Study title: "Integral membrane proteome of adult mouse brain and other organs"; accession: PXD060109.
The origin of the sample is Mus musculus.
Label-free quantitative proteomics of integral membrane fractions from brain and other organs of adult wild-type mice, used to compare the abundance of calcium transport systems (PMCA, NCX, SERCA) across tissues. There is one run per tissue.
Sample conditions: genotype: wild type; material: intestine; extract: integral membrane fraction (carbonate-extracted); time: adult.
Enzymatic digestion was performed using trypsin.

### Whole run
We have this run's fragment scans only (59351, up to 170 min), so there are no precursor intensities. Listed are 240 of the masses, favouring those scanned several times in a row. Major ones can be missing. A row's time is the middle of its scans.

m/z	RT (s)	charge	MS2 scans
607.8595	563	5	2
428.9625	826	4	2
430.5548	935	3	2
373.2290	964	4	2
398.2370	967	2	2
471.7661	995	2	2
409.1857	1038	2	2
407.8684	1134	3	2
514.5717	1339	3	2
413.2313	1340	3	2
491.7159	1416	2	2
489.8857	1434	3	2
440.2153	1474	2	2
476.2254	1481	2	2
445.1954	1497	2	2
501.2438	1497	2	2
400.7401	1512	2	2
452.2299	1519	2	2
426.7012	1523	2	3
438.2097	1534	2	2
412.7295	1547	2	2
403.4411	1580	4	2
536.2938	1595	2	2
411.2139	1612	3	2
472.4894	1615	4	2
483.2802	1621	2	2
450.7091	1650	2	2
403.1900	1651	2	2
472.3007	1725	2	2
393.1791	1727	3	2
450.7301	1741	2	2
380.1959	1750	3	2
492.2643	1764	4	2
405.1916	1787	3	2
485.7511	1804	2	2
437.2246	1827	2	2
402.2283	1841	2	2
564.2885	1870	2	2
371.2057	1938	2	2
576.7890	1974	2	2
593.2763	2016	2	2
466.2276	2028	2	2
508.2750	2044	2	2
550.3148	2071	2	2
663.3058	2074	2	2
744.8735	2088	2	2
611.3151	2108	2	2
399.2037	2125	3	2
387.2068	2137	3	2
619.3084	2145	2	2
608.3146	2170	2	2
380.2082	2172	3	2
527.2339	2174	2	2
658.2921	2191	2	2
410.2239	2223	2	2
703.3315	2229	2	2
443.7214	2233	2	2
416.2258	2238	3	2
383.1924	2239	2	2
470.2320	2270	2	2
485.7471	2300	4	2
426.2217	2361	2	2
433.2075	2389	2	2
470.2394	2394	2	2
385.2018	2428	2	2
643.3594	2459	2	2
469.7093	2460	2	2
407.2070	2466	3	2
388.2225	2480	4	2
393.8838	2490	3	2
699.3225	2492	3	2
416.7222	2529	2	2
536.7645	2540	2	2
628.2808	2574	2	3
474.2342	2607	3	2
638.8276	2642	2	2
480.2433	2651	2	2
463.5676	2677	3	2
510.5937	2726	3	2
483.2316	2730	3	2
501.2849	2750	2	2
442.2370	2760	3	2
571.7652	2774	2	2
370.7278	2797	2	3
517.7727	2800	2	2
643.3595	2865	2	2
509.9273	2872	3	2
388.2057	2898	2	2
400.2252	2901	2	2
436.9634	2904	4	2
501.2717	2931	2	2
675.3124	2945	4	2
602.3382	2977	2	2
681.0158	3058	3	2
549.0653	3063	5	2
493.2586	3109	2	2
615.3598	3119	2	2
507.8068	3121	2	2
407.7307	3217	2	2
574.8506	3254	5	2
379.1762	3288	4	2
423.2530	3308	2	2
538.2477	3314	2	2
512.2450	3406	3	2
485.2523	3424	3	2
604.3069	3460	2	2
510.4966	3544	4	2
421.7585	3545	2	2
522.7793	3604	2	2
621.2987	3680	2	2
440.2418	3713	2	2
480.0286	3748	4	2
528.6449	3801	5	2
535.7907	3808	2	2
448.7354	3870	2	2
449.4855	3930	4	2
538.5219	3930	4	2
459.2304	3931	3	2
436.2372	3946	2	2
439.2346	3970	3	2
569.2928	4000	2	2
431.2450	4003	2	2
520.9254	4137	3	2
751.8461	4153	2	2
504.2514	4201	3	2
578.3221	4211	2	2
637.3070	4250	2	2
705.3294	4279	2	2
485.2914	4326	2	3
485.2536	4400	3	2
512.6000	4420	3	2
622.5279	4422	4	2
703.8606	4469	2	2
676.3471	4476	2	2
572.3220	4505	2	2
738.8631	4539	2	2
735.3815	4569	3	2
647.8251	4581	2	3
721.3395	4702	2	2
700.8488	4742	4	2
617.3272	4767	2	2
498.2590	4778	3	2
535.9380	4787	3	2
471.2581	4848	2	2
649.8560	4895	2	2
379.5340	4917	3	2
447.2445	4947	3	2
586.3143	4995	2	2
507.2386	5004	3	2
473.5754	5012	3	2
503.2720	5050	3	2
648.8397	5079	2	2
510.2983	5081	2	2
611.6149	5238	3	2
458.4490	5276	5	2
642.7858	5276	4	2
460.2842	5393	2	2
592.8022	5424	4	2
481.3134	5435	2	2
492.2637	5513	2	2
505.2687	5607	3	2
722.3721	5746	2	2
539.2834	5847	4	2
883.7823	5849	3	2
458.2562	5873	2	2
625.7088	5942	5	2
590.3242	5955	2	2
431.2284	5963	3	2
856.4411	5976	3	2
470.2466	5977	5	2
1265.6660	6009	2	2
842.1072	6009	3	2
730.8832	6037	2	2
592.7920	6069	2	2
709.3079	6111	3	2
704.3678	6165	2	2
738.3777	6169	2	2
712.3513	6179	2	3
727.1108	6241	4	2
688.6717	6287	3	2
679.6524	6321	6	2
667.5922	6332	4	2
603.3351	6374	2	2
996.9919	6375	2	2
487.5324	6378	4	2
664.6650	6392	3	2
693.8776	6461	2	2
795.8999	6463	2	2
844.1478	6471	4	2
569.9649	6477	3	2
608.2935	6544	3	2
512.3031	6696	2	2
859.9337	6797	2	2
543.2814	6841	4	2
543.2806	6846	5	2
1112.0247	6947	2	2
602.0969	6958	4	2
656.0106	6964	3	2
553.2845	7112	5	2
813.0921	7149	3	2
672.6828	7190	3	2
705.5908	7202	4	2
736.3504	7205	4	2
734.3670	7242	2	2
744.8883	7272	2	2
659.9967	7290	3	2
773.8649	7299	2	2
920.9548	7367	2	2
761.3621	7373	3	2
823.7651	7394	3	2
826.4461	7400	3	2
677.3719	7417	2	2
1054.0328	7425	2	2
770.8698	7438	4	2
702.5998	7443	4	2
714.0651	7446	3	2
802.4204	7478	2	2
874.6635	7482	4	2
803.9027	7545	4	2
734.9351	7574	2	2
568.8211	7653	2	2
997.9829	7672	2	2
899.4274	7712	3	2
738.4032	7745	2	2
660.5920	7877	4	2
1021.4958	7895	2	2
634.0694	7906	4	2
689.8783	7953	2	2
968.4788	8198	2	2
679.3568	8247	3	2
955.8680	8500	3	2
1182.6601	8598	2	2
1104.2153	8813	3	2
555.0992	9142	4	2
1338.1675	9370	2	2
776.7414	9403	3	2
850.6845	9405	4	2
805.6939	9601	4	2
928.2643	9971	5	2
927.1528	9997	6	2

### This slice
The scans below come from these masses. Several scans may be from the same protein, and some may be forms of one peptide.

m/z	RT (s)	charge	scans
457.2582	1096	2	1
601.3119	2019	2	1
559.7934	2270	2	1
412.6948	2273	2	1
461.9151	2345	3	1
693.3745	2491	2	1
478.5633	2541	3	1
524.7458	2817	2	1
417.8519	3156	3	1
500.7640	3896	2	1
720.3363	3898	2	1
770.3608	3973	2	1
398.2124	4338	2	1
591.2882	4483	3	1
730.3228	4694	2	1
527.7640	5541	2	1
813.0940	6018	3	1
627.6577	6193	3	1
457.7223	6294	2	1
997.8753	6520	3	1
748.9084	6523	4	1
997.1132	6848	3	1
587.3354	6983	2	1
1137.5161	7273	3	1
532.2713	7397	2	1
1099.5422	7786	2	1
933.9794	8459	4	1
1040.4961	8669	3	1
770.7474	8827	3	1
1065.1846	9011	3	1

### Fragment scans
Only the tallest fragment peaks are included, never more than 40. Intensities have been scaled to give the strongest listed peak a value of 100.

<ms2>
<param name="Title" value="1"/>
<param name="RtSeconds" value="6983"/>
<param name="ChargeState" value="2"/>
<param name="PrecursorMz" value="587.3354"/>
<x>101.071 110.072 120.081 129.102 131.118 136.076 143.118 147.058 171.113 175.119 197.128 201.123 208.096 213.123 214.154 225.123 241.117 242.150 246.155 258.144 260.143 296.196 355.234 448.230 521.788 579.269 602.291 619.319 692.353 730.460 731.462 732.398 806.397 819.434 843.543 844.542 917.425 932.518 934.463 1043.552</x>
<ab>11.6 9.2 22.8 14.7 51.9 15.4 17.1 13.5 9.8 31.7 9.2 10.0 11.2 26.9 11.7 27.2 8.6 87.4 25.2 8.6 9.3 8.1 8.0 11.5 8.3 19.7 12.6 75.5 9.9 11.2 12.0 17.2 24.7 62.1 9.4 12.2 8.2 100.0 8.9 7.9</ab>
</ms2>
Peaks accounted for:
Q immonium: 101.071
F immonium: 120.081
y1: 175.119
internal LS: 201.123
a2: 214.154
b2-17: 225.123
b2: 242.150
y2: 246.155
b3: 355.234
y9-18^2: 521.788
y5-17: 602.291
y5: 619.319
y6: 732.398
y7: 819.434
y8: 932.518
y9-17: 1043.552
Proposed peptides: {"LQLSLPFEAR": "very strong"}
Protein: Galectin-8 (Lgals8, Q9JL15)

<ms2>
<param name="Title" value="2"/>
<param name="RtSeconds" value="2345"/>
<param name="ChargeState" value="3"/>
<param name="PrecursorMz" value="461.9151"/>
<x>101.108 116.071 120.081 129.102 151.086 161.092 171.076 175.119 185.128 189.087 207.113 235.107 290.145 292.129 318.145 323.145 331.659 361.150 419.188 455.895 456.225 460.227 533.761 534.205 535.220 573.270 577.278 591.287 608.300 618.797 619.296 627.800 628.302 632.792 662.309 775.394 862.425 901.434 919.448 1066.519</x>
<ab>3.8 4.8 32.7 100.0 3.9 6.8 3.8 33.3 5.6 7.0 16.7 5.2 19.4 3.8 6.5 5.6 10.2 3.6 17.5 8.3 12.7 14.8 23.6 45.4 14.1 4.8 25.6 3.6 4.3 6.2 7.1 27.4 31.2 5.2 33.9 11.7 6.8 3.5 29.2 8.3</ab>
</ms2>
Peaks accounted for:
F immonium: 120.081
y1: 175.119
b6: 662.309
b7: 775.394
b8: 862.425
Proposed peptides: {"LENFASLSALYR": "weak"}
Protein: Acyl-coenzyme A diphosphatase NUDT19 (Nudt19, P11930), if the peptide is right
Another precursor seems to contribute: KTSFGSLKDEDR [z=3] - y2 290.145, y3 419.188, b6 608.300, y8 919.448, y9 1066.519

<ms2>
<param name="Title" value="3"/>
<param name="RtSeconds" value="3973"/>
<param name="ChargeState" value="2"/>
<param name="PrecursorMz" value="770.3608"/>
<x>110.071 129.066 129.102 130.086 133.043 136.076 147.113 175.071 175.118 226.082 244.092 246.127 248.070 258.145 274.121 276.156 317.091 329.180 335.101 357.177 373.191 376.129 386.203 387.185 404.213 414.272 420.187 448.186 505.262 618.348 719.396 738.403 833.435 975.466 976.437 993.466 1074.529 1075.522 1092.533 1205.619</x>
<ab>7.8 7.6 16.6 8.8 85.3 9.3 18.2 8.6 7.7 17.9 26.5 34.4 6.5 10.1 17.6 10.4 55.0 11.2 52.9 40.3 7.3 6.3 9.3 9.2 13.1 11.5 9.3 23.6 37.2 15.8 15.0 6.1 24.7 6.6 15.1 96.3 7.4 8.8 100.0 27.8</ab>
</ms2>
Peaks accounted for:
y1-18: 129.102
y1-17: 130.086
C(cam) immonium: 133.043
y1: 147.113
b2: 175.071
internal C[Carbamidomethyl]I-28: 246.127
internal SC[Carbamidomethyl]: 248.070
y2-18: 258.145
internal C[Carbamidomethyl]I: 274.121
y2: 276.156
b3-18: 317.091
internal NTL: 329.180
b3: 335.101
internal C[Carbamidomethyl]IV: 373.191
internal C[Carbamidomethyl]NT: 376.129
y3-18: 386.203
y3-17: 387.185
y3: 404.213
b4: 448.186
y4: 505.262
y5: 618.348
y6: 719.396
y7: 833.435
y8-17: 976.437
y8: 993.466
y9-18: 1074.529
y9: 1092.533
y10: 1205.619
Proposed peptides: {"SSC[Carbamidomethyl]IVC[Carbamidomethyl]NTLTQEK": "very strong"}
Protein: Galectin-8 (Lgals8, Q9JL15)

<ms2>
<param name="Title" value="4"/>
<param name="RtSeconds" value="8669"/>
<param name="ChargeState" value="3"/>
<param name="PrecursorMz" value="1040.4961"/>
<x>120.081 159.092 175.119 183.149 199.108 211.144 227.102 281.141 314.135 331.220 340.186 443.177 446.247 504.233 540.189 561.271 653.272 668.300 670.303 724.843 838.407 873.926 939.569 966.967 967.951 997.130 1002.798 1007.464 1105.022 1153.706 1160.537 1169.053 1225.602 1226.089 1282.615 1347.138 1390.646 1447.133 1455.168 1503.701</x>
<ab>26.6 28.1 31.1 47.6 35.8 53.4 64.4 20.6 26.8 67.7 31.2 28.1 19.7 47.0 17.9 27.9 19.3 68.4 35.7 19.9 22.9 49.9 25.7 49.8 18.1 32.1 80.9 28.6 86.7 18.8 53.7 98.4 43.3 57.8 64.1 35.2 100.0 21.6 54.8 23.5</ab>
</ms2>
Peaks accounted for:
F immonium: 120.081
W immonium: 159.092
y1: 175.119
a2: 183.149
internal PE-28: 199.108
b2: 211.144
internal PE: 227.102
y4^2: 281.141
internal PES: 314.135
y2: 331.220
b3: 340.186
internal PESE: 443.177
y3: 446.247
y8^2: 504.233
y4: 561.271
b6-17: 653.272
y12^2: 668.300
b6: 670.303
y13^2: 724.843
y15^2: 838.407
y16^2: 873.926
y17^2: 966.967
y26^3: 1002.798
y8: 1007.464
y19^2: 1105.022
y20-17^2: 1160.537
y20^2: 1169.053
y21^2: 1225.602
y22^2: 1282.615
y23^2: 1347.138
y24^2: 1390.646
y25^2: 1455.168
y26^2: 1503.701
Proposed peptides: {"LPESENLQEFWANLIGGVDMVTDDDRR": "very strong"}
Protein: Fatty acid synthase (Fasn, P19096)

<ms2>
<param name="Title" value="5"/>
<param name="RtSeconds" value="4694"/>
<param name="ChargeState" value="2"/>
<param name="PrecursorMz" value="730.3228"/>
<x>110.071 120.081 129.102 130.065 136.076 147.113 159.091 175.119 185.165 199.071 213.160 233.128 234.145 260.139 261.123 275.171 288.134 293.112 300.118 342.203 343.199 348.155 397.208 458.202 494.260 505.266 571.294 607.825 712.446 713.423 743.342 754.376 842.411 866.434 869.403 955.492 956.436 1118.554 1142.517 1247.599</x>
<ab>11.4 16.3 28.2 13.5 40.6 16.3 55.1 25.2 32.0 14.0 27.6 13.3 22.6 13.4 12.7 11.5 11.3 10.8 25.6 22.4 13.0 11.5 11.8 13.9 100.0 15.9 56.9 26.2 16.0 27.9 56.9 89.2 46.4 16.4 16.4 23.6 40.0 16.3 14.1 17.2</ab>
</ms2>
Peaks accounted for:
y1-18: 129.102
Y immonium: 136.076
y1: 147.113
W immonium: 159.091
b2-18: 199.071
internal PY-28: 233.128
y2: 234.145
internal TW-28: 260.139
internal PY: 261.123
internal TW: 288.134
b3-18: 300.118
internal PYS: 348.155
y3: 397.208
y4: 494.260
y6: 754.376
y7: 869.403
y8: 956.436
y9: 1142.517
Proposed peptides: {"ESTWSDPYPYSK": "very strong"}
Protein: 3 beta-hydroxysteroid dehydrogenase/Delta 5-->4-isomerase type 3 (Hsd3b3, P26150) (or a close relative)
Another precursor seems to contribute: IVEYLVGDGPQNR [z=2] - y1 175.119, b2 213.160, b3 342.203, b4 505.266, y5 571.294, y7 743.342, y8 842.411, y9 955.492, y10 1118.554, y11 1247.599

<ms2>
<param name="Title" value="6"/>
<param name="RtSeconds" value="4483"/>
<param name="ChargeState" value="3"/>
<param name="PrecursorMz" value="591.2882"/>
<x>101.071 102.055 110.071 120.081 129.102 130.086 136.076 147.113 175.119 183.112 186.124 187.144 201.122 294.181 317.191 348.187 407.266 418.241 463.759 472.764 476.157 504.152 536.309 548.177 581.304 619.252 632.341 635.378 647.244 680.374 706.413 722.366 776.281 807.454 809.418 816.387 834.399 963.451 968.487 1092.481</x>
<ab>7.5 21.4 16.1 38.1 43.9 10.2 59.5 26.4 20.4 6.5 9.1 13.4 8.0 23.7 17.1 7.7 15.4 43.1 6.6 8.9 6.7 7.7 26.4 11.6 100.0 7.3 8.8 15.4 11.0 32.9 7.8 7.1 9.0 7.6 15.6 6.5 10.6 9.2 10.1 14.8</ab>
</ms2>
Peaks accounted for:
E immonium: 102.055
F immonium: 120.081
Y immonium: 136.076
y1: 175.119
internal GK: 186.124
y3: 317.191
y4: 418.241
y5: 581.304
b6: 632.341
y6: 680.374
y7: 809.418
b8-18: 816.387
b8: 834.399
b9: 963.451
b10: 1092.481
Proposed peptides: {"FGKLDASDEEVYTAAR": "very strong"}
Protein: Mitochondrial potassium channel ATP-binding subunit (Abcb8, Q9CXJ4)

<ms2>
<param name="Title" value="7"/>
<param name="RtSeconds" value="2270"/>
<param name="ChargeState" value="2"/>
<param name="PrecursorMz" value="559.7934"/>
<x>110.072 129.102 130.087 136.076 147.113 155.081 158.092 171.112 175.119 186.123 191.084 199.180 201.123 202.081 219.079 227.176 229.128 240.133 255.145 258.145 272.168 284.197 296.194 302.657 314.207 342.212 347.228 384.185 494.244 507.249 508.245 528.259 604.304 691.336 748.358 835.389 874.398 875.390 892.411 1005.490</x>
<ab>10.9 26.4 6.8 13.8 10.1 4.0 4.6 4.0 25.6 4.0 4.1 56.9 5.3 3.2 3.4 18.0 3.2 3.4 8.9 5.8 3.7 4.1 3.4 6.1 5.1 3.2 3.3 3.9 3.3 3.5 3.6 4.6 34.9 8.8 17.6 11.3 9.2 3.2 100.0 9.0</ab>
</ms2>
Peaks accounted for:
y1-17: 158.092
internal LG: 171.112
y1: 175.119
a2: 199.180
internal GSG: 202.081
b2: 227.176
y2-17: 229.128
internal LGS-18: 240.133
internal LGS: 258.145
b3: 284.197
y6^2: 302.657
y11-18^2: 494.244
y5: 507.249
y6: 604.304
y7: 691.336
y8: 748.358
y9: 835.389
y10-18: 874.398
y10-17: 875.390
y10: 892.411
y11: 1005.490
Proposed peptides: {"LLGSGSPSSSAR": "very strong"}
Protein: Peripherin (Prph, P15331)

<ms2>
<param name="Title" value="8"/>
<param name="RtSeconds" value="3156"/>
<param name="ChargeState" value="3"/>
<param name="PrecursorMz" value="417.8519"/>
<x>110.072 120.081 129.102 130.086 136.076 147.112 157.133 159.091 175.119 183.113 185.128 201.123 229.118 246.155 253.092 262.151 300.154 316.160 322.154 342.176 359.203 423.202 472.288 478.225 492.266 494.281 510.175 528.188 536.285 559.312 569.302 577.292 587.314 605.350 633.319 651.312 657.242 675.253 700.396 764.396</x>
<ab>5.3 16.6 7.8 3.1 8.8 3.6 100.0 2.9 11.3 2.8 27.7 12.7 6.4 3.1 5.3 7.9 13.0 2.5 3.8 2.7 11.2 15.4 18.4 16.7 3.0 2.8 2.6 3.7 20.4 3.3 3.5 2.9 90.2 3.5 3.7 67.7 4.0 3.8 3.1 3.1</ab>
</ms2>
Peaks accounted for:
H immonium: 110.072
F immonium: 120.081
y1: 175.119
b2: 253.092
y2: 262.151
y4: 478.225
b5-18: 510.175
b5: 528.188
y5: 577.292
b6-18: 657.242
b6: 675.253
Proposed peptides: {"DHMGSFVSESR": "very strong"}
Protein: Mitochondrial potassium channel ATP-binding subunit (Abcb8, Q9CXJ4)
Another precursor seems to contribute: ALDLTM[Oxidation]R [z=2] - b2 185.128, b3 300.154, y2 322.154, y3 423.202, y4 536.285, y5 651.312, y6 764.396

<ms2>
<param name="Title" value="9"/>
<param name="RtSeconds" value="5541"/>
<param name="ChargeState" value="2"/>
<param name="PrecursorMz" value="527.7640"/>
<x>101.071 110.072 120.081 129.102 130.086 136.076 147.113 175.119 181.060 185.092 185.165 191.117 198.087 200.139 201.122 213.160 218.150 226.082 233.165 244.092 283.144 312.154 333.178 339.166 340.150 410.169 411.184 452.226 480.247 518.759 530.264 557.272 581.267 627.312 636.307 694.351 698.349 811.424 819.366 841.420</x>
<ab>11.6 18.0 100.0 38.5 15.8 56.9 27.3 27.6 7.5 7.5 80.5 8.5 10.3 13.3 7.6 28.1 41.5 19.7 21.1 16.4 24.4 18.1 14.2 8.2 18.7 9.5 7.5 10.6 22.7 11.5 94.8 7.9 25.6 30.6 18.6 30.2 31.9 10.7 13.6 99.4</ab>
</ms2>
Peaks accounted for:
a1: 101.071
F immonium: 120.081
y1-18: 129.102
y1-17: 130.086
y1: 147.113
y2-18: 200.139
y2-17: 201.122
y2: 218.150
b2-18: 226.082
b2: 244.092
y3: 333.178
b3-18: 339.166
b3-17: 340.150
internal FFD: 410.169
b4-17: 411.184
y4: 480.247
p-18^2: 518.759
b5-18: 557.272
y5: 627.312
y6: 698.349
b7-18: 819.366
Proposed peptides: {"QDIAFFDAK": "very strong"}
Protein: Mitochondrial potassium channel ATP-binding subunit (Abcb8, Q9CXJ4)
Another precursor seems to contribute: VIFLENYR [z=2] - y1 175.119, b2 213.160, y3 452.226, y4 581.267, y5 694.351, y6 841.420

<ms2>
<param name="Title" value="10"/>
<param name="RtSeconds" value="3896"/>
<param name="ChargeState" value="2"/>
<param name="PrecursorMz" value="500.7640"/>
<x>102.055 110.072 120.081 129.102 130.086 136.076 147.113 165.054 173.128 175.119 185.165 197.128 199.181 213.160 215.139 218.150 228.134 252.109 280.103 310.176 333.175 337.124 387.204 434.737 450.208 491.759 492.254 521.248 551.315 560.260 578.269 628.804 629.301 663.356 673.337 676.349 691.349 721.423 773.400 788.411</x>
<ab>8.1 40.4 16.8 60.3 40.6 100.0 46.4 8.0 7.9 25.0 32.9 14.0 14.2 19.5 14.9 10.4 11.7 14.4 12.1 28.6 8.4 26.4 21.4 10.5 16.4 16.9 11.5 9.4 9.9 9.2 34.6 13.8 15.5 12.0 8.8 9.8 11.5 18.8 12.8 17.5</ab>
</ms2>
Peaks accounted for:
H immonium: 110.072
y1-18: 129.102
y1-17: 130.086
Y immonium: 136.076
y1: 147.113
a2: 252.109
b2: 280.103
y2: 310.176
b3: 337.124
b4: 450.208
p-18^2: 491.759
p-17^2: 492.254
b5: 521.248
y5: 551.315
b6-18: 560.260
b6: 578.269
a7: 663.356
b7-18: 673.337
b7: 691.349
y7: 721.423
Proposed peptides: {"[Formyl]-NHGIAGLYK": "strong"}
Protein: Mitochondrial glutamate carrier 1 (Slc25a22, Q9D6M3)

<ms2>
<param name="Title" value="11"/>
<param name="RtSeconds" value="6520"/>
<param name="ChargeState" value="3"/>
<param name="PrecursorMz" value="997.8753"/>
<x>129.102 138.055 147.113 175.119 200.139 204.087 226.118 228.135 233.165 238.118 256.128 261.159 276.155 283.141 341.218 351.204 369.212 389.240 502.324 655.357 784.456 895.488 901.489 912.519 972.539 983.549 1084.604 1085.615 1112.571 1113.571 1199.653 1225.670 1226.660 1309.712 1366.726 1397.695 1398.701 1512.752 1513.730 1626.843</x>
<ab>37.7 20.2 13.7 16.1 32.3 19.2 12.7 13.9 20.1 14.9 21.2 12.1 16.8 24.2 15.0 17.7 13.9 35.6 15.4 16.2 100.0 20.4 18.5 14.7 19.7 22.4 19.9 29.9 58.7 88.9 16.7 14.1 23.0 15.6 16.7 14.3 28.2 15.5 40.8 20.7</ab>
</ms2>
Peaks accounted for:
y1-18: 129.102
y1: 147.113
internal AK: 200.139
internal PQ: 226.118
internal LN: 228.135
a2: 233.165
b2: 261.159
y2: 276.155
internal GPQ: 283.141
internal LNI: 341.218
y3: 389.240
y4: 502.324
y12^2: 655.357
y7: 784.456
y8-17: 895.488
b8: 901.489
y8: 912.519
b9: 972.539
y9: 983.549
y10: 1084.604
b10: 1085.615
b11: 1199.653
y12: 1309.712
y13: 1366.726
Proposed peptides: {"FIAKPC[Carbamidomethyl]AIALNIQANGPQTAQPNAILEK": "very strong"}
Protein: Ceramide synthase 6 (Cers6, Q8C172)
Another precursor seems to contribute: GPTLLDGDLPEQENVLQR [z=2] - y1 175.119, b3 256.128, b4 369.212, y9 1112.571, y12 1397.695

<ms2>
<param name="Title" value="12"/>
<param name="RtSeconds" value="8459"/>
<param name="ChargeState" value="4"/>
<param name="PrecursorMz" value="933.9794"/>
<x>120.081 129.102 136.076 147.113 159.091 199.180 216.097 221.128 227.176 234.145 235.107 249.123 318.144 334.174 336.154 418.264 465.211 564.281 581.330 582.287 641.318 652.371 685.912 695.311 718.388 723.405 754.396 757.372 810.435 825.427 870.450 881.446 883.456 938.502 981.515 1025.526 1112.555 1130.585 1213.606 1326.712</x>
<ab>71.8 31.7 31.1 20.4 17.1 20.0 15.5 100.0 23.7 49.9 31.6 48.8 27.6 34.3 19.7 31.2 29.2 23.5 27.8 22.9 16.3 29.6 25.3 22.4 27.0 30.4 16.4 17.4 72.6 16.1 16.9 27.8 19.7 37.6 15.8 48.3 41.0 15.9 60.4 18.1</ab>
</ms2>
Peaks accounted for:
F immonium: 120.081
y1-18: 129.102
Y immonium: 136.076
y1: 147.113
internal LI-28: 199.180
internal SQ: 216.097
a2: 221.128
internal LI: 227.176
y2: 234.145
internal FS: 235.107
b2: 249.123
b3-18: 318.144
internal SFV: 334.174
b3: 336.154
y4: 418.264
b4-18: 465.211
b5-18: 564.281
y5: 581.330
b5: 582.287
internal PSLVDE: 641.318
y6: 652.371
b6-18: 695.311
y7: 723.405
y8: 810.435
y9: 938.502
y10: 1025.526
y11: 1112.555
y12: 1213.606
y13: 1326.712
Proposed peptides: {"TFSFVMPSLVDEIALDKDDLGLITSSQSAAYAISK": "strong"}
Protein: Solute carrier family 37 (glucose-6-phosphate transporter), member 4 (Slc37a4, A0A1L1SUI3)

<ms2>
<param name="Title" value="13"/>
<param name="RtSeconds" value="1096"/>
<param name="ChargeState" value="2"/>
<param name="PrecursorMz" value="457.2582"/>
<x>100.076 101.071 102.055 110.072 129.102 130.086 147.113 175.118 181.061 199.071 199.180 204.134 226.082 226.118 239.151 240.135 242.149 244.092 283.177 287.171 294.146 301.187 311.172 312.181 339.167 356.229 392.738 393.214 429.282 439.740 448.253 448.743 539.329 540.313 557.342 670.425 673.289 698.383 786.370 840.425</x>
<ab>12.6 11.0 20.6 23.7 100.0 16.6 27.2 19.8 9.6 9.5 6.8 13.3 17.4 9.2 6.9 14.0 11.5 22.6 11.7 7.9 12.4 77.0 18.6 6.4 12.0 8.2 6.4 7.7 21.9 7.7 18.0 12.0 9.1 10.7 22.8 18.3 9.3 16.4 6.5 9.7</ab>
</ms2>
Peaks accounted for:
Q immonium: 101.071
a1: 102.055
y1-18: 129.102
y1-17: 130.086
y1: 147.113
y2: 204.134
b2-18: 226.082
internal IQ: 242.149
b2: 244.092
y3-18: 283.177
y3: 301.187
b3-18: 339.167
y7^2: 392.738
y4: 429.282
p-18^2: 448.253
p-17^2: 448.743
y5-17: 540.313
y5: 557.342
y6: 670.425
Proposed peptides: {"ENIQKPGK": "very strong"}
Protein: Galectin-8 (Lgals8, Q9JL15)

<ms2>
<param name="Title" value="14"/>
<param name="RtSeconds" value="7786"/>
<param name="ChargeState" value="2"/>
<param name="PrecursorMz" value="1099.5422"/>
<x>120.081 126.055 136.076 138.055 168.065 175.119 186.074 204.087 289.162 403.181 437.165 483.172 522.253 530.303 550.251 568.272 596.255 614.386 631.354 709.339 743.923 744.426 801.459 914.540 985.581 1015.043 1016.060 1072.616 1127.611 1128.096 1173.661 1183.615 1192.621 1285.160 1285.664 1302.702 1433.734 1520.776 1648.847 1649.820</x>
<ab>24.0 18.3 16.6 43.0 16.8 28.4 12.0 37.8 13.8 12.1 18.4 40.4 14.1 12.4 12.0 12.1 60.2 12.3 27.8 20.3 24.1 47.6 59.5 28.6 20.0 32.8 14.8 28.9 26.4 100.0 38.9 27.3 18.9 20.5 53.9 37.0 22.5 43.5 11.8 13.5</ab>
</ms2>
Peaks accounted for:
F immonium: 120.081
y1: 175.119
y2: 289.162
internal SSDL: 403.181
b4: 437.165
a5: 522.253
y4: 530.303
b5: 550.251
y5: 631.354
y7: 801.459
y8: 914.540
y9: 985.581
y10: 1072.616
y11: 1173.661
y12: 1302.702
y13: 1433.734
y14: 1520.776
y15: 1648.847
Proposed peptides: {"FSSDLQSMETSALGLTQINR": "very strong"}
Protein: Galectin-8 (Lgals8, Q9JL15)

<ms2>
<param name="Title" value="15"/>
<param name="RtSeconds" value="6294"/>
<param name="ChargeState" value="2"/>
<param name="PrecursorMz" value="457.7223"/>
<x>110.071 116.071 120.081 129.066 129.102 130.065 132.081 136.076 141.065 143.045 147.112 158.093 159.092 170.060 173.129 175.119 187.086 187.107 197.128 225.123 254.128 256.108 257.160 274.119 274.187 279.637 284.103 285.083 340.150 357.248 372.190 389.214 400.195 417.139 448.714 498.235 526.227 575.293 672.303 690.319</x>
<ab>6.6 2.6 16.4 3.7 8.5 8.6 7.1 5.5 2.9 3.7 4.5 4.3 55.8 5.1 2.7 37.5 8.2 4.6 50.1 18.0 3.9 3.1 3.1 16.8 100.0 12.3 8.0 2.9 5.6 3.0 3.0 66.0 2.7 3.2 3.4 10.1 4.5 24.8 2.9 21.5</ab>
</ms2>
Peaks accounted for:
y1-17: 158.093
W immonium: 159.092
y1: 175.119
a2: 197.128
b2: 225.123
y2-17: 257.160
y2: 274.187
y4-17^2: 279.637
b3: 340.150
y3-17: 372.190
y3: 389.214
internal DWD: 417.139
p-18^2: 448.714
a4: 498.235
b4: 526.227
y4: 575.293
y5-18: 672.303
y5: 690.319
Proposed peptides: {"[Gln->pyro-Glu]-QLDWDVR": "very strong"}
Protein: Ceramide synthase 6 (Cers6, Q8C172)

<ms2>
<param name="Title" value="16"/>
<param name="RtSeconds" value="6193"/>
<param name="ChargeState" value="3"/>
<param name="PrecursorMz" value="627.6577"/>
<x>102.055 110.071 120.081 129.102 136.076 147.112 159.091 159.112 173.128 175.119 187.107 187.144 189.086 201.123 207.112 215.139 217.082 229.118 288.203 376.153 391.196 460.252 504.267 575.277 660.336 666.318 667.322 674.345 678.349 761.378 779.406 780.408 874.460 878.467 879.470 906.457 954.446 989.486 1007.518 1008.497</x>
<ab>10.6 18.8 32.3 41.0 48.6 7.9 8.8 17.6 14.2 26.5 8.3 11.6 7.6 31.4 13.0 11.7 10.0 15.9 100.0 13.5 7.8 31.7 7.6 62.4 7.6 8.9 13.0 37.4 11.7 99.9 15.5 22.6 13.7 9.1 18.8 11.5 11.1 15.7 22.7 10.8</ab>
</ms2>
Peaks accounted for:
F immonium: 120.081
internal SV-28: 159.112
internal LS-28: 173.128
y1: 175.119
internal SV: 187.107
internal TL-28: 187.144
internal DT-28: 189.086
internal LS: 201.123
internal TL: 215.139
internal DT: 217.082
internal DL: 229.118
y2: 288.203
b3: 391.196
y4: 460.252
y5: 575.277
b6-18: 660.336
y6: 674.345
b6: 678.349
y7: 761.378
y8: 874.460
a8: 878.467
b8: 906.457
b9-18: 989.486
Proposed peptides: {"FKDLSSIDTLSVDGDIR": "very strong"}
Protein: Galectin-8 (Lgals8, Q9JL15)

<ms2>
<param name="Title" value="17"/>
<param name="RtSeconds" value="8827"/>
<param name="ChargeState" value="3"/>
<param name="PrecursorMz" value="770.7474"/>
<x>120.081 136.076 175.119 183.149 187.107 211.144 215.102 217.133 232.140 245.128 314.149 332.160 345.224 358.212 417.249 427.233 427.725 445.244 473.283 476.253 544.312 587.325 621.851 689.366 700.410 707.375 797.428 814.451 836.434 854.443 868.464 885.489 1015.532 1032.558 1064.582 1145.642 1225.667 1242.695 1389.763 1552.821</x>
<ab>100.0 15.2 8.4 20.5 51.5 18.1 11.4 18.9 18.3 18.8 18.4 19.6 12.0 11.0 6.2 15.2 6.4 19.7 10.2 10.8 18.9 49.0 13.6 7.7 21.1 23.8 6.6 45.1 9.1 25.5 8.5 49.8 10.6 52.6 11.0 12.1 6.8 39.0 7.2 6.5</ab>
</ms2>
Peaks accounted for:
F immonium: 120.081
Y immonium: 136.076
y1: 175.119
internal PL-28: 183.149
a2: 187.107
internal PL: 211.144
b2: 215.102
internal PF-28: 217.133
y2: 232.140
internal PF: 245.128
internal PFS-18: 314.149
internal PFS: 332.160
y3: 345.224
internal FPL: 358.212
internal PFSI: 445.244
y4: 473.283
internal PFSIV: 544.312
y5: 587.325
y11^2: 621.851
y6: 700.410
internal PFSIVY: 707.375
y7-17: 797.428
y7: 814.451
y8-17: 868.464
y8: 885.489
y9-17: 1015.532
y9: 1032.558
y10: 1145.642
y11-17: 1225.667
y11: 1242.695
y12: 1389.763
y13: 1552.821
Proposed peptides: {"DVPFSIVYFPLFANLNQLGR": "very strong"}
Protein: Mitochondrial glutamate carrier 1 (Slc25a22, Q9D6M3)

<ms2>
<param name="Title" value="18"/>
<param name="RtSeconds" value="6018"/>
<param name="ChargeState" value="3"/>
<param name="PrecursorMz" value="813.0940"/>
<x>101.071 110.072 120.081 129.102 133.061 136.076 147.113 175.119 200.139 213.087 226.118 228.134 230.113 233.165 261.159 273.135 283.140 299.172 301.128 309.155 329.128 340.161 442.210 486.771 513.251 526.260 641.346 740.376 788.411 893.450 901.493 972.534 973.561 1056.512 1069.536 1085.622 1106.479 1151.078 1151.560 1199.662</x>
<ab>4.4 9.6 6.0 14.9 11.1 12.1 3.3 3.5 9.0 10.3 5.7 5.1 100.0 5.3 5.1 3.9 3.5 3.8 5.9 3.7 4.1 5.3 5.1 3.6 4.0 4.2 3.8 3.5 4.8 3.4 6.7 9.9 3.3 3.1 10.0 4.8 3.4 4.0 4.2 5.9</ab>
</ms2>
Relative to scan 11, this peptide measures about 554.34 Da lighter. Shared peaks include scan 11's b2, b8, b9, b10 and b11. Moved by the same mass: that scan's y7 to 230.113 (y2 here).
Peaks accounted for:
Q immonium: 101.071
F immonium: 120.081
y1: 133.061
internal AK: 200.139
y2-17: 213.087
internal PQ: 226.118
internal LN: 228.134
y2: 230.113
a2: 233.165
b2: 261.159
internal GPQ: 283.140
internal ALN: 299.172
internal PC[Carbamidomethyl]A: 329.128
y3-18: 340.161
internal PC[Carbamidomethyl]AI: 442.210
b9^2: 486.771
internal PC[Carbamidomethyl]AIA: 513.251
internal PQTAQ: 526.260
b7: 788.411
b8: 901.493
b9: 972.534
b10: 1085.622
b11: 1199.662
Proposed peptides: {"FIAKPC[Carbamidomethyl]AIALNIQANGPQTAQPN": "strong"}
Protein: Ceramide synthase 6 (Cers6, Q8C172)

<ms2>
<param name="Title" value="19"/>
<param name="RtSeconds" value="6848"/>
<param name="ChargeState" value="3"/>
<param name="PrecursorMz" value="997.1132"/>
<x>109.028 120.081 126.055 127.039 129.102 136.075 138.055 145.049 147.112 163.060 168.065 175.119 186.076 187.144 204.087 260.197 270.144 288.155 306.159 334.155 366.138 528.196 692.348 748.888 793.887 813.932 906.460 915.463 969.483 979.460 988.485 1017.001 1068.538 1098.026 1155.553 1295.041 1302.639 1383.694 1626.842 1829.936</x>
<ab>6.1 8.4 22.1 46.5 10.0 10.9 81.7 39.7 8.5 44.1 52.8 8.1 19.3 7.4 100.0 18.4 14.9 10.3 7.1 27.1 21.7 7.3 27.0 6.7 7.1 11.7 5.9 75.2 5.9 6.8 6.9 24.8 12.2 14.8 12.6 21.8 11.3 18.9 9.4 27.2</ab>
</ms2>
Peaks accounted for:
F immonium: 120.081
y1-18: 129.102
oxonium HexNAc fragment: 138.055
y1: 147.112
oxonium HexNAc-2H2O: 168.065
oxonium HexNAc-H2O: 186.076
oxonium HexNAc: 204.087
y2: 260.197
a2: 306.159
b2: 334.155
oxonium HexHexNAc: 366.138
oxonium Hex2HexNAc: 528.196
Y0^2: 813.932
Y1^2: 915.463
Y1+Fuc^2: 988.485
Y2^2: 1017.001
Y3^2: 1098.026
Y0: 1626.842
Y1: 1829.936
Proposed peptides: {"FWLPHN[Glycan:HexNAc2Hex5Fuc1]VTWADLK": "strong"}
Protein: Ceramide synthase 6 (Cers6, Q8C172)

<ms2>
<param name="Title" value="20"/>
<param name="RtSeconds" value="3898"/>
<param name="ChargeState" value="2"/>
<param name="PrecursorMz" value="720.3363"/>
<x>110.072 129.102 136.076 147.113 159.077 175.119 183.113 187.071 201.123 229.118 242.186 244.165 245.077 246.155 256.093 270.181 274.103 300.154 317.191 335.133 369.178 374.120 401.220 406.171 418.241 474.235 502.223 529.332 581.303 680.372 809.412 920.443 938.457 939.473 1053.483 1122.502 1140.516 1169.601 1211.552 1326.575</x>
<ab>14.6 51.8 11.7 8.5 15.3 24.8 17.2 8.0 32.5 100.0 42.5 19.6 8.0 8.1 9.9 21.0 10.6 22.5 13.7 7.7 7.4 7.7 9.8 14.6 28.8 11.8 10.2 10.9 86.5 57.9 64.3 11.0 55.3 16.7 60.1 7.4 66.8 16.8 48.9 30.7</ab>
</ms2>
Compared with scan 6, the neutral mass is about 332.18 Da lighter. The peaks in common include that scan's y1, y3, y4, y5, y6 and y7. Shifted by that mass: scan 6's b6 to 300.154 (b3 here).
Peaks accounted for:
Y immonium: 136.076
internal AS: 159.077
y1: 175.119
internal DA: 187.071
a2: 201.123
b2: 229.118
internal DE: 245.077
y2: 246.155
internal DAS-18: 256.093
internal DAS: 274.103
b3: 300.154
y3: 317.191
b4-18: 369.178
internal DEE: 374.120
y4: 418.241
y5: 581.303
y6: 680.372
y7: 809.412
y8-18: 920.443
y8: 938.457
y9: 1053.483
y10-18: 1122.502
y10: 1140.516
y11: 1211.552
y12: 1326.575
Proposed peptides: {"LDASDEEVYTAAR": "very strong"}
Protein: Mitochondrial potassium channel ATP-binding subunit (Abcb8, Q9CXJ4)

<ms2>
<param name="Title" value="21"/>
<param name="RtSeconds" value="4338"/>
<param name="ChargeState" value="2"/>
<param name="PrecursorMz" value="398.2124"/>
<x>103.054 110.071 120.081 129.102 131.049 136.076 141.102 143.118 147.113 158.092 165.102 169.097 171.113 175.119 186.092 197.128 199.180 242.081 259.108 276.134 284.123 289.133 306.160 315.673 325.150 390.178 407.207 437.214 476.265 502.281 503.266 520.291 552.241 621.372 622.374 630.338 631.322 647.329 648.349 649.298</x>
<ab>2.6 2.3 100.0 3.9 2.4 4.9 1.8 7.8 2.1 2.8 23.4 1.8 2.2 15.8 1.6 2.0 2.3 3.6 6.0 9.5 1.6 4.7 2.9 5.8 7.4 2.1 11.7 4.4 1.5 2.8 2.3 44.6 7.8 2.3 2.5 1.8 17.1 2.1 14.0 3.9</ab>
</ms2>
Peaks accounted for:
F immonium: 120.081
y1-17: 158.092
y1: 175.119
y6-18^2: 315.673
y6-18: 630.338
y6-17: 631.322
y6: 648.349
Proposed peptides: {"FLAMASR": "moderate"}
Protein: Retrotransposon-like protein 1 (Rtl1, Q7M732), if the peptide is right

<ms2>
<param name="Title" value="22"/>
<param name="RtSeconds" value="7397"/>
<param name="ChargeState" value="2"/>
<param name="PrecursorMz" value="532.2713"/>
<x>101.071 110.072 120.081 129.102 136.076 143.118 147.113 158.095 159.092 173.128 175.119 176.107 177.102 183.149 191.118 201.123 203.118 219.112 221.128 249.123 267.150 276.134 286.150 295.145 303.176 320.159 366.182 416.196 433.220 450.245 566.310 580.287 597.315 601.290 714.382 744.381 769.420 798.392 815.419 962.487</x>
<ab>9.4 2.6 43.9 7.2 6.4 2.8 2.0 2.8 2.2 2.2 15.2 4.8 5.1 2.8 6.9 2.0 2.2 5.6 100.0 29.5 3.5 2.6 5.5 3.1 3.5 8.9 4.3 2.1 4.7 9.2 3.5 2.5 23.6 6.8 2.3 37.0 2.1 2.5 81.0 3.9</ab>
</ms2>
Peaks accounted for:
Q immonium: 101.071
F immonium: 120.081
y1-17: 158.095
y1: 175.119
internal FA-28: 191.118
internal FA: 219.112
a2: 221.128
b2: 249.123
internal FF-28: 267.150
internal FQ: 276.134
y2-17: 286.150
internal FF: 295.145
y2: 303.176
b3: 320.159
internal FAF: 366.182
y3-17: 433.220
y3: 450.245
y4-17: 580.287
y4: 597.315
y5: 744.381
y6-17: 798.392
y6: 815.419
y7: 962.487
Proposed peptides: {"TFAFFFQR": "very strong"}
Protein: Vesicle transport protein GOT1A (Golt1a, Q9DCQ3)

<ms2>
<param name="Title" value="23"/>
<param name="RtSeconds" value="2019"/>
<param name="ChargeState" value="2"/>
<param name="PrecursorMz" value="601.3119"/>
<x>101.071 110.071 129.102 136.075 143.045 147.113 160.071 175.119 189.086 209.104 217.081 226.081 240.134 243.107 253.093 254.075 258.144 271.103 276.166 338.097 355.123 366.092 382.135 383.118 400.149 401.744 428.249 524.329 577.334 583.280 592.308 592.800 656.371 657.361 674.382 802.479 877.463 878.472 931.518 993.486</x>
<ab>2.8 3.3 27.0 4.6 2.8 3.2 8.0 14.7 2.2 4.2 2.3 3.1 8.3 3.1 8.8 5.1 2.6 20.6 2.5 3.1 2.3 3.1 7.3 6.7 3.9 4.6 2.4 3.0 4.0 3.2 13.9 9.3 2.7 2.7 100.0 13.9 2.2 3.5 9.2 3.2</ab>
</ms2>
Peaks accounted for:
Q immonium: 101.071
b1: 143.045
y1: 175.119
internal ST: 189.086
internal EK-18: 240.134
a2: 243.107
b2-18: 253.093
b2-17: 254.075
internal EK: 258.144
b2: 271.103
y2: 276.166
b3-18: 382.135
b3-17: 383.118
b3: 400.149
y7^2: 401.744
y5: 577.334
p-18^2: 592.308
p-17^2: 592.800
y6-18: 656.371
y6-17: 657.361
y6: 674.382
y7: 802.479
y8: 931.518
Proposed peptides: {"[Formyl]-NQEKPSTLTR": "moderate"}
Protein: Ceramide synthase 6 (Cers6, Q8C172), if the peptide is right

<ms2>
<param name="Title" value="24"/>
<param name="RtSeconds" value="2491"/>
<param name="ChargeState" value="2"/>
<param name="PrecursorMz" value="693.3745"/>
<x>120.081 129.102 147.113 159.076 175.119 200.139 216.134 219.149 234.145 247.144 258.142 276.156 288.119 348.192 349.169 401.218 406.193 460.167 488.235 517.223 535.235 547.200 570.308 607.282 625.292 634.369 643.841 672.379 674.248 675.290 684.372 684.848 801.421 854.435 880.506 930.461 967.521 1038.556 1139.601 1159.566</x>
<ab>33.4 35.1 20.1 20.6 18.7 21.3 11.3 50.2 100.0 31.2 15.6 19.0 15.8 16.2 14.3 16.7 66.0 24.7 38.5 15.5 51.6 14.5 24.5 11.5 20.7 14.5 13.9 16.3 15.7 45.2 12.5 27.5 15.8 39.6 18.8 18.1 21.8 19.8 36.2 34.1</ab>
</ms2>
Peaks accounted for:
F immonium: 120.081
y1-18: 129.102
y1: 147.113
a2: 219.149
b2: 247.144
y2-18: 258.142
y2: 276.156
b3: 348.192
b4-18: 401.218
y4: 488.235
y10^2: 570.308
y5-18: 607.282
y5: 625.292
y11^2: 643.841
p-18^2: 684.372
y7: 854.435
b8-18: 880.506
y8: 967.521
y9: 1038.556
y10: 1139.601
Proposed peptides: {"VFTAITKHPDEK": "very strong"}
Protein: Ceramide synthase 6 (Cers6, Q8C172)

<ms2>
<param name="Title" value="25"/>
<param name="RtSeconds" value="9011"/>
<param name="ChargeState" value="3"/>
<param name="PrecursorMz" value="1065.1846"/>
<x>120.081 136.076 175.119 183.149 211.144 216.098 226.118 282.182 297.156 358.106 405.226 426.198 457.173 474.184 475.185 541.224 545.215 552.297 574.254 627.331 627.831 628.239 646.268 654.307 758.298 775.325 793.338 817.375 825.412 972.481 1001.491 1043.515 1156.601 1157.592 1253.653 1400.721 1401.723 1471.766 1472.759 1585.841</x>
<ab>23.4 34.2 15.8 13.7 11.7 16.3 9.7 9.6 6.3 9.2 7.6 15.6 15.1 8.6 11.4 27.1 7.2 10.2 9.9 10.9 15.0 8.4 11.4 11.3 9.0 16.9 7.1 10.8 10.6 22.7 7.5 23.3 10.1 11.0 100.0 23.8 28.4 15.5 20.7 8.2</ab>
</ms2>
Peaks accounted for:
F immonium: 120.081
Y immonium: 136.076
y1: 175.119
internal PL-28: 183.149
internal PL: 211.144
b2: 216.098
internal PQ: 226.118
internal PLA: 282.182
internal PQA: 297.156
y3: 405.226
internal PQAE: 426.198
b4: 474.184
internal PQAED: 541.224
b5: 545.215
y4: 552.297
y10^2: 627.331
y10^2+i: 627.831
b6: 646.268
internal PQAEDL: 654.307
b7-18: 775.325
b7: 793.338
y6: 825.412
y7: 972.481
y8: 1043.515
y9: 1156.601
y10: 1253.653
y11: 1400.721
y11+i: 1401.723
y12: 1471.766
y12+i: 1472.759
Proposed peptides: {"NTEEATFPQAEDLYLAFPLAFC[Carbamidomethyl]IFMVR": "very strong"}
Protein: Ceramide synthase 6 (Cers6, Q8C172)

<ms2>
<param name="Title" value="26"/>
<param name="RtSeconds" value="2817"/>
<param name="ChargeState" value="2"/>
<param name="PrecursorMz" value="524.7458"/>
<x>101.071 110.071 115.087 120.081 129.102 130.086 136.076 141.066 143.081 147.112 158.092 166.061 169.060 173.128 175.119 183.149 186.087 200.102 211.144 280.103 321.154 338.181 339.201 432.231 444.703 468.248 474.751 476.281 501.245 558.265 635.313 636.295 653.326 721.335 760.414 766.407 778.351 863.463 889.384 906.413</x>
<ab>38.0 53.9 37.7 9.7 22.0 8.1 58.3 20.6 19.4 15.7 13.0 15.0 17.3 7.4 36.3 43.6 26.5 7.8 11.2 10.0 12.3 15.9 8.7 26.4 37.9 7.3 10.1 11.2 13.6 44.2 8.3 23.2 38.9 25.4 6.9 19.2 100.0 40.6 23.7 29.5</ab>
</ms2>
Peaks accounted for:
Q immonium: 101.071
a2: 115.087
Y immonium: 136.076
b2: 143.081
y1-17: 158.092
y1: 175.119
internal QG: 186.087
internal AQ: 200.102
y2-17: 321.154
y2: 338.181
y3: 501.245
y4: 558.265
y5: 721.335
y6: 778.351
y7-17: 889.384
y7: 906.413
Proposed peptides: {"AAQGYGYYR": "very strong"}
Protein: Solute carrier family 37 (glucose-6-phosphate transporter), member 4 (Slc37a4, A0A1L1SUI3)

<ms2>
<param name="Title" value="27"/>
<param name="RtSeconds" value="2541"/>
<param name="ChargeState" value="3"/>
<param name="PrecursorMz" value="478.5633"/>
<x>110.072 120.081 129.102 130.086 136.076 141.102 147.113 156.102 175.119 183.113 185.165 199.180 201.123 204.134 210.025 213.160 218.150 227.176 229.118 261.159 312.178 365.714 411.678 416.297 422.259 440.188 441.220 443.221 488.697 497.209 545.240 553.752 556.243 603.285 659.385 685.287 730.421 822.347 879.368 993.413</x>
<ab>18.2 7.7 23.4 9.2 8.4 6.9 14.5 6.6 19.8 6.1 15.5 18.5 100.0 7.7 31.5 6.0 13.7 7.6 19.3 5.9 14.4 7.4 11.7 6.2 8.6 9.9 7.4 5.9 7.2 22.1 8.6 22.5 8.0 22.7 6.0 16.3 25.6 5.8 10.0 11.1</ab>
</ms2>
Peaks accounted for:
H immonium: 110.072
y1: 175.119
internal IV-28: 185.165
a2: 201.123
internal IV: 213.160
b2: 229.118
y2: 312.178
y6^2: 411.678
y7^2: 440.188
y3: 441.220
y8-17^2: 488.697
y8^2: 497.209
y9-17^2: 545.240
y9^2: 553.752
y4: 556.243
y10^2: 603.285
y5: 685.287
y6: 822.347
y7: 879.368
y8: 993.413
Proposed peptides: {"DIVLNGHEDEHR": "very strong"}
Protein: 3 beta-hydroxysteroid dehydrogenase/Delta 5-->4-isomerase type 3 (Hsd3b3, P26150)

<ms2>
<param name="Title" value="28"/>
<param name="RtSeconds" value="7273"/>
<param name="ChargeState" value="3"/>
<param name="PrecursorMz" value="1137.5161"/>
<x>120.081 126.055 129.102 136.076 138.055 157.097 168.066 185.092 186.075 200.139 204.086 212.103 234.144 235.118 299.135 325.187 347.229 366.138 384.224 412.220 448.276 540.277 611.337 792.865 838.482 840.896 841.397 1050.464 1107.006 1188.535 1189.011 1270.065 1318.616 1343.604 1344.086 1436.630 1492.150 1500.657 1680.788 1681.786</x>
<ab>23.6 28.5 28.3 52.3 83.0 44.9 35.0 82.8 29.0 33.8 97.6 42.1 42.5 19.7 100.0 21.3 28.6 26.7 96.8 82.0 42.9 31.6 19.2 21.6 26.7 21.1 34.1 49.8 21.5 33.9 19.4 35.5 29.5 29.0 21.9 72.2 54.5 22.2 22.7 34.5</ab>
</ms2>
Peaks accounted for:
F immonium: 120.081
y1-18: 129.102
Y immonium: 136.076
a2: 157.097
b2: 185.092
internal PN: 212.103
y2: 234.144
internal PH: 235.118
b3: 299.135
internal PNI: 325.187
y3: 347.229
a4: 384.224
b4: 412.220
y4: 448.276
b5: 540.277
y5: 611.337
y14^2: 840.896
y14^2+i: 841.397
y11: 1318.616
y14: 1680.788
y14+i: 1681.786
Proposed peptides: {"SPNIQGEFYYISDDTPHQSYDDLNYTLSK": "strong"}
Protein: 3 beta-hydroxysteroid dehydrogenase/Delta 5-->4-isomerase type 3 (Hsd3b3, P26150) (or a close relative)

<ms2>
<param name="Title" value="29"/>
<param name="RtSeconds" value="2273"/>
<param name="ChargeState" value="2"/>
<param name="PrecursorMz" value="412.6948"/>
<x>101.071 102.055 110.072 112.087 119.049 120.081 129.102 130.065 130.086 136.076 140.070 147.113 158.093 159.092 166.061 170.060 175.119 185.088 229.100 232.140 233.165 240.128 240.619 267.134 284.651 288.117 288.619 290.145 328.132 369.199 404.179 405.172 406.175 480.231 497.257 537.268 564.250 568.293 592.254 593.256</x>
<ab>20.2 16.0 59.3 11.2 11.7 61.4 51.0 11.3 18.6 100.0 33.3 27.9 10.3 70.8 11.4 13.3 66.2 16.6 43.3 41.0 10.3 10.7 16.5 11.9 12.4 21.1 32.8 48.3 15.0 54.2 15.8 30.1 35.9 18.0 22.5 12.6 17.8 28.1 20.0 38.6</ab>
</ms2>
Peaks accounted for:
Q immonium: 101.071
H immonium: 110.072
R-17 immonium: 112.087
y1-17: 158.093
y1: 175.119
a2: 229.100
y2: 232.140
y4-17^2: 240.619
y5^2: 284.651
b5-17^2: 288.619
b3: 328.132
y3: 369.199
p-17^2: 404.179
y4-17: 480.231
y4: 497.257
y5: 568.293
Proposed peptides: {"C[Pyro-carbamidomethyl]LAQHGR": "moderate"}
Protein: Fatty acid synthase (Fasn, P19096), if the peptide is right

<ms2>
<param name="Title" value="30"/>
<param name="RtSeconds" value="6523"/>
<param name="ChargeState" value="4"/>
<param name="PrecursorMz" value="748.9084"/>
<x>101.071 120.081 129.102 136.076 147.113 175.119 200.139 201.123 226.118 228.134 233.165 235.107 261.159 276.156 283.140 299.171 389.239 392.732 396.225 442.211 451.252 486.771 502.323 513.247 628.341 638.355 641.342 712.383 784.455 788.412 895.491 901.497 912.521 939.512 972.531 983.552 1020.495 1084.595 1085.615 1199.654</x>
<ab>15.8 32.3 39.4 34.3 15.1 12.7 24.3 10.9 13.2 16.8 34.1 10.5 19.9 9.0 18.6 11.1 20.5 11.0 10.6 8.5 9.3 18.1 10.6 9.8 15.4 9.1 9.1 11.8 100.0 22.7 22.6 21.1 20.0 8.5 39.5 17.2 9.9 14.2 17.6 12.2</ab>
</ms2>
Peaks accounted for:
Q immonium: 101.071
F immonium: 120.081
y1-18: 129.102
y1: 147.113
internal AK: 200.139
internal PQ: 226.118
internal LN: 228.134
a2: 233.165
b2: 261.159
y2: 276.156
internal GPQ: 283.140
internal ALN: 299.171
y3: 389.239
y7^2: 392.732
internal PNAI: 396.225
internal PC[Carbamidomethyl]AI: 442.211
b8^2: 451.252
b9^2: 486.771
y4: 502.323
internal PC[Carbamidomethyl]AIA: 513.247
internal PNAILE: 638.355
y7: 784.455
b7: 788.412
y8-17: 895.491
b8: 901.497
y8: 912.521
b9: 972.531
y9: 983.552
y10: 1084.595
b10: 1085.615
b11: 1199.654
Proposed peptides: {"FIAKPC[Carbamidomethyl]AIALNIQANGPQTAQPNAILEK with an M+1 precursor": "very strong"}
Protein: Ceramide synthase 6 (Cers6, Q8C172)

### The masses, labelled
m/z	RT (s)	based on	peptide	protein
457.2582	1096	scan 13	ENIQKPGK	Lgals8
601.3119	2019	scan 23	[Formyl]-NQEKPSTLTR (uncertain)	Cers6, if the peptide is right
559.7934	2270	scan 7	LLGSGSPSSSAR	Prph
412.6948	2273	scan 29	C[Pyro-carbamidomethyl]LAQHGR (uncertain)	Fasn, if the peptide is right
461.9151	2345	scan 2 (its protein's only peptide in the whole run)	LENFASLSALYR (uncertain)	Nudt19, if the peptide is right (rests on one peptide)
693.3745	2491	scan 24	VFTAITKHPDEK	Cers6
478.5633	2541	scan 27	DIVLNGHEDEHR	Hsd3b3
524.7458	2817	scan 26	AAQGYGYYR	Slc37a4
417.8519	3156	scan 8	DHMGSFVSESR	Abcb8
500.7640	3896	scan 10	[Formyl]-NHGIAGLYK	Slc25a22
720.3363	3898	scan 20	LDASDEEVYTAAR	Abcb8
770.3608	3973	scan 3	SSC[Carbamidomethyl]IVC[Carbamidomethyl]NTLTQEK	Lgals8
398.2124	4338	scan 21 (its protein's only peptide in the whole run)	FLAMASR (uncertain)	Rtl1, if the peptide is right (rests on one peptide)
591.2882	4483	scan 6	FGKLDASDEEVYTAAR	Abcb8
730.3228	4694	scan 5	ESTWSDPYPYSK	Hsd3b3 (or a close relative)
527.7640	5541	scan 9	QDIAFFDAK	Abcb8
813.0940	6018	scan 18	FIAKPC[Carbamidomethyl]AIALNIQANGPQTAQPN	Cers6
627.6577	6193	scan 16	FKDLSSIDTLSVDGDIR	Lgals8
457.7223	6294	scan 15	[Gln->pyro-Glu]-QLDWDVR	Cers6
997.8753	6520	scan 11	FIAKPC[Carbamidomethyl]AIALNIQANGPQTAQPNAILEK	Cers6
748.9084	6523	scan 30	FIAKPC[Carbamidomethyl]AIALNIQANGPQTAQPNAILEK with an M+1 precursor	Cers6
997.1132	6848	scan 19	FWLPHN[Glycan:HexNAc2Hex5Fuc1]VTWADLK	Cers6
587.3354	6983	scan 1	LQLSLPFEAR	Lgals8
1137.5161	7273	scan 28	SPNIQGEFYYISDDTPHQSYDDLNYTLSK	Hsd3b3 (or a close relative)
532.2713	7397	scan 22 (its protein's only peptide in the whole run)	TFAFFFQR	Golt1a (rests on one peptide)
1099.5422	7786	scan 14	FSSDLQSMETSALGLTQINR	Lgals8
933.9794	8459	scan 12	TFSFVMPSLVDEIALDKDDLGLITSSQSAAYAISK	Slc37a4
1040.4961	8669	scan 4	LPESENLQEFWANLIGGVDMVTDDDRR	Fasn
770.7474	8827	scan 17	DVPFSIVYFPLFANLNQLGR	Slc25a22
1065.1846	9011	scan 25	NTEEATFPQAEDLYLAFPLAFC[Carbamidomethyl]IFMVR	Cers6

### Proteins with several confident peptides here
- Scans 1, 3, 13, 14 and 16: 5 peptides of Galectin-8 (Lgals8, Q9JL15). These scans cover residues 72-84, 152-189 and 293-309 of its 316 residues.
- Scans 5, 27 and 28: 3 peptides of 3 beta-hydroxysteroid dehydrogenase/Delta 5-->4-isomerase type 3 (Hsd3b3, P26150). These scans cover residues 136-159 and 246-274 of its 373 residues. 2 of the peptides could also come from a close relative.
- Scans 6, 8, 9 and 20: 4 peptides of Mitochondrial potassium channel ATP-binding subunit (Abcb8, Q9CXJ4). These scans cover residues 164-174, 220-228 and 553-568 of its 717 residues.
- Scans 10 and 17: 2 peptides of Mitochondrial glutamate carrier 1 (Slc25a22, Q9D6M3). These scans cover residues 180-188 and 197-216 of its 323 residues.
- Scans 11, 15, 18, 19, 24, 25 and 30: 6 peptides of Ceramide synthase 6 (Cers6, Q8C172). These scans cover residues 13-52, 58-97 and 105-111 of its 384 residues. Scan 23 may belong here too.
- Scans 12 and 26: 2 peptides of Solute carrier family 37 (glucose-6-phosphate transporter), member 4 (Slc37a4, A0A1L1SUI3). These scans cover residues 2-10 and 30-64 of its 450 residues.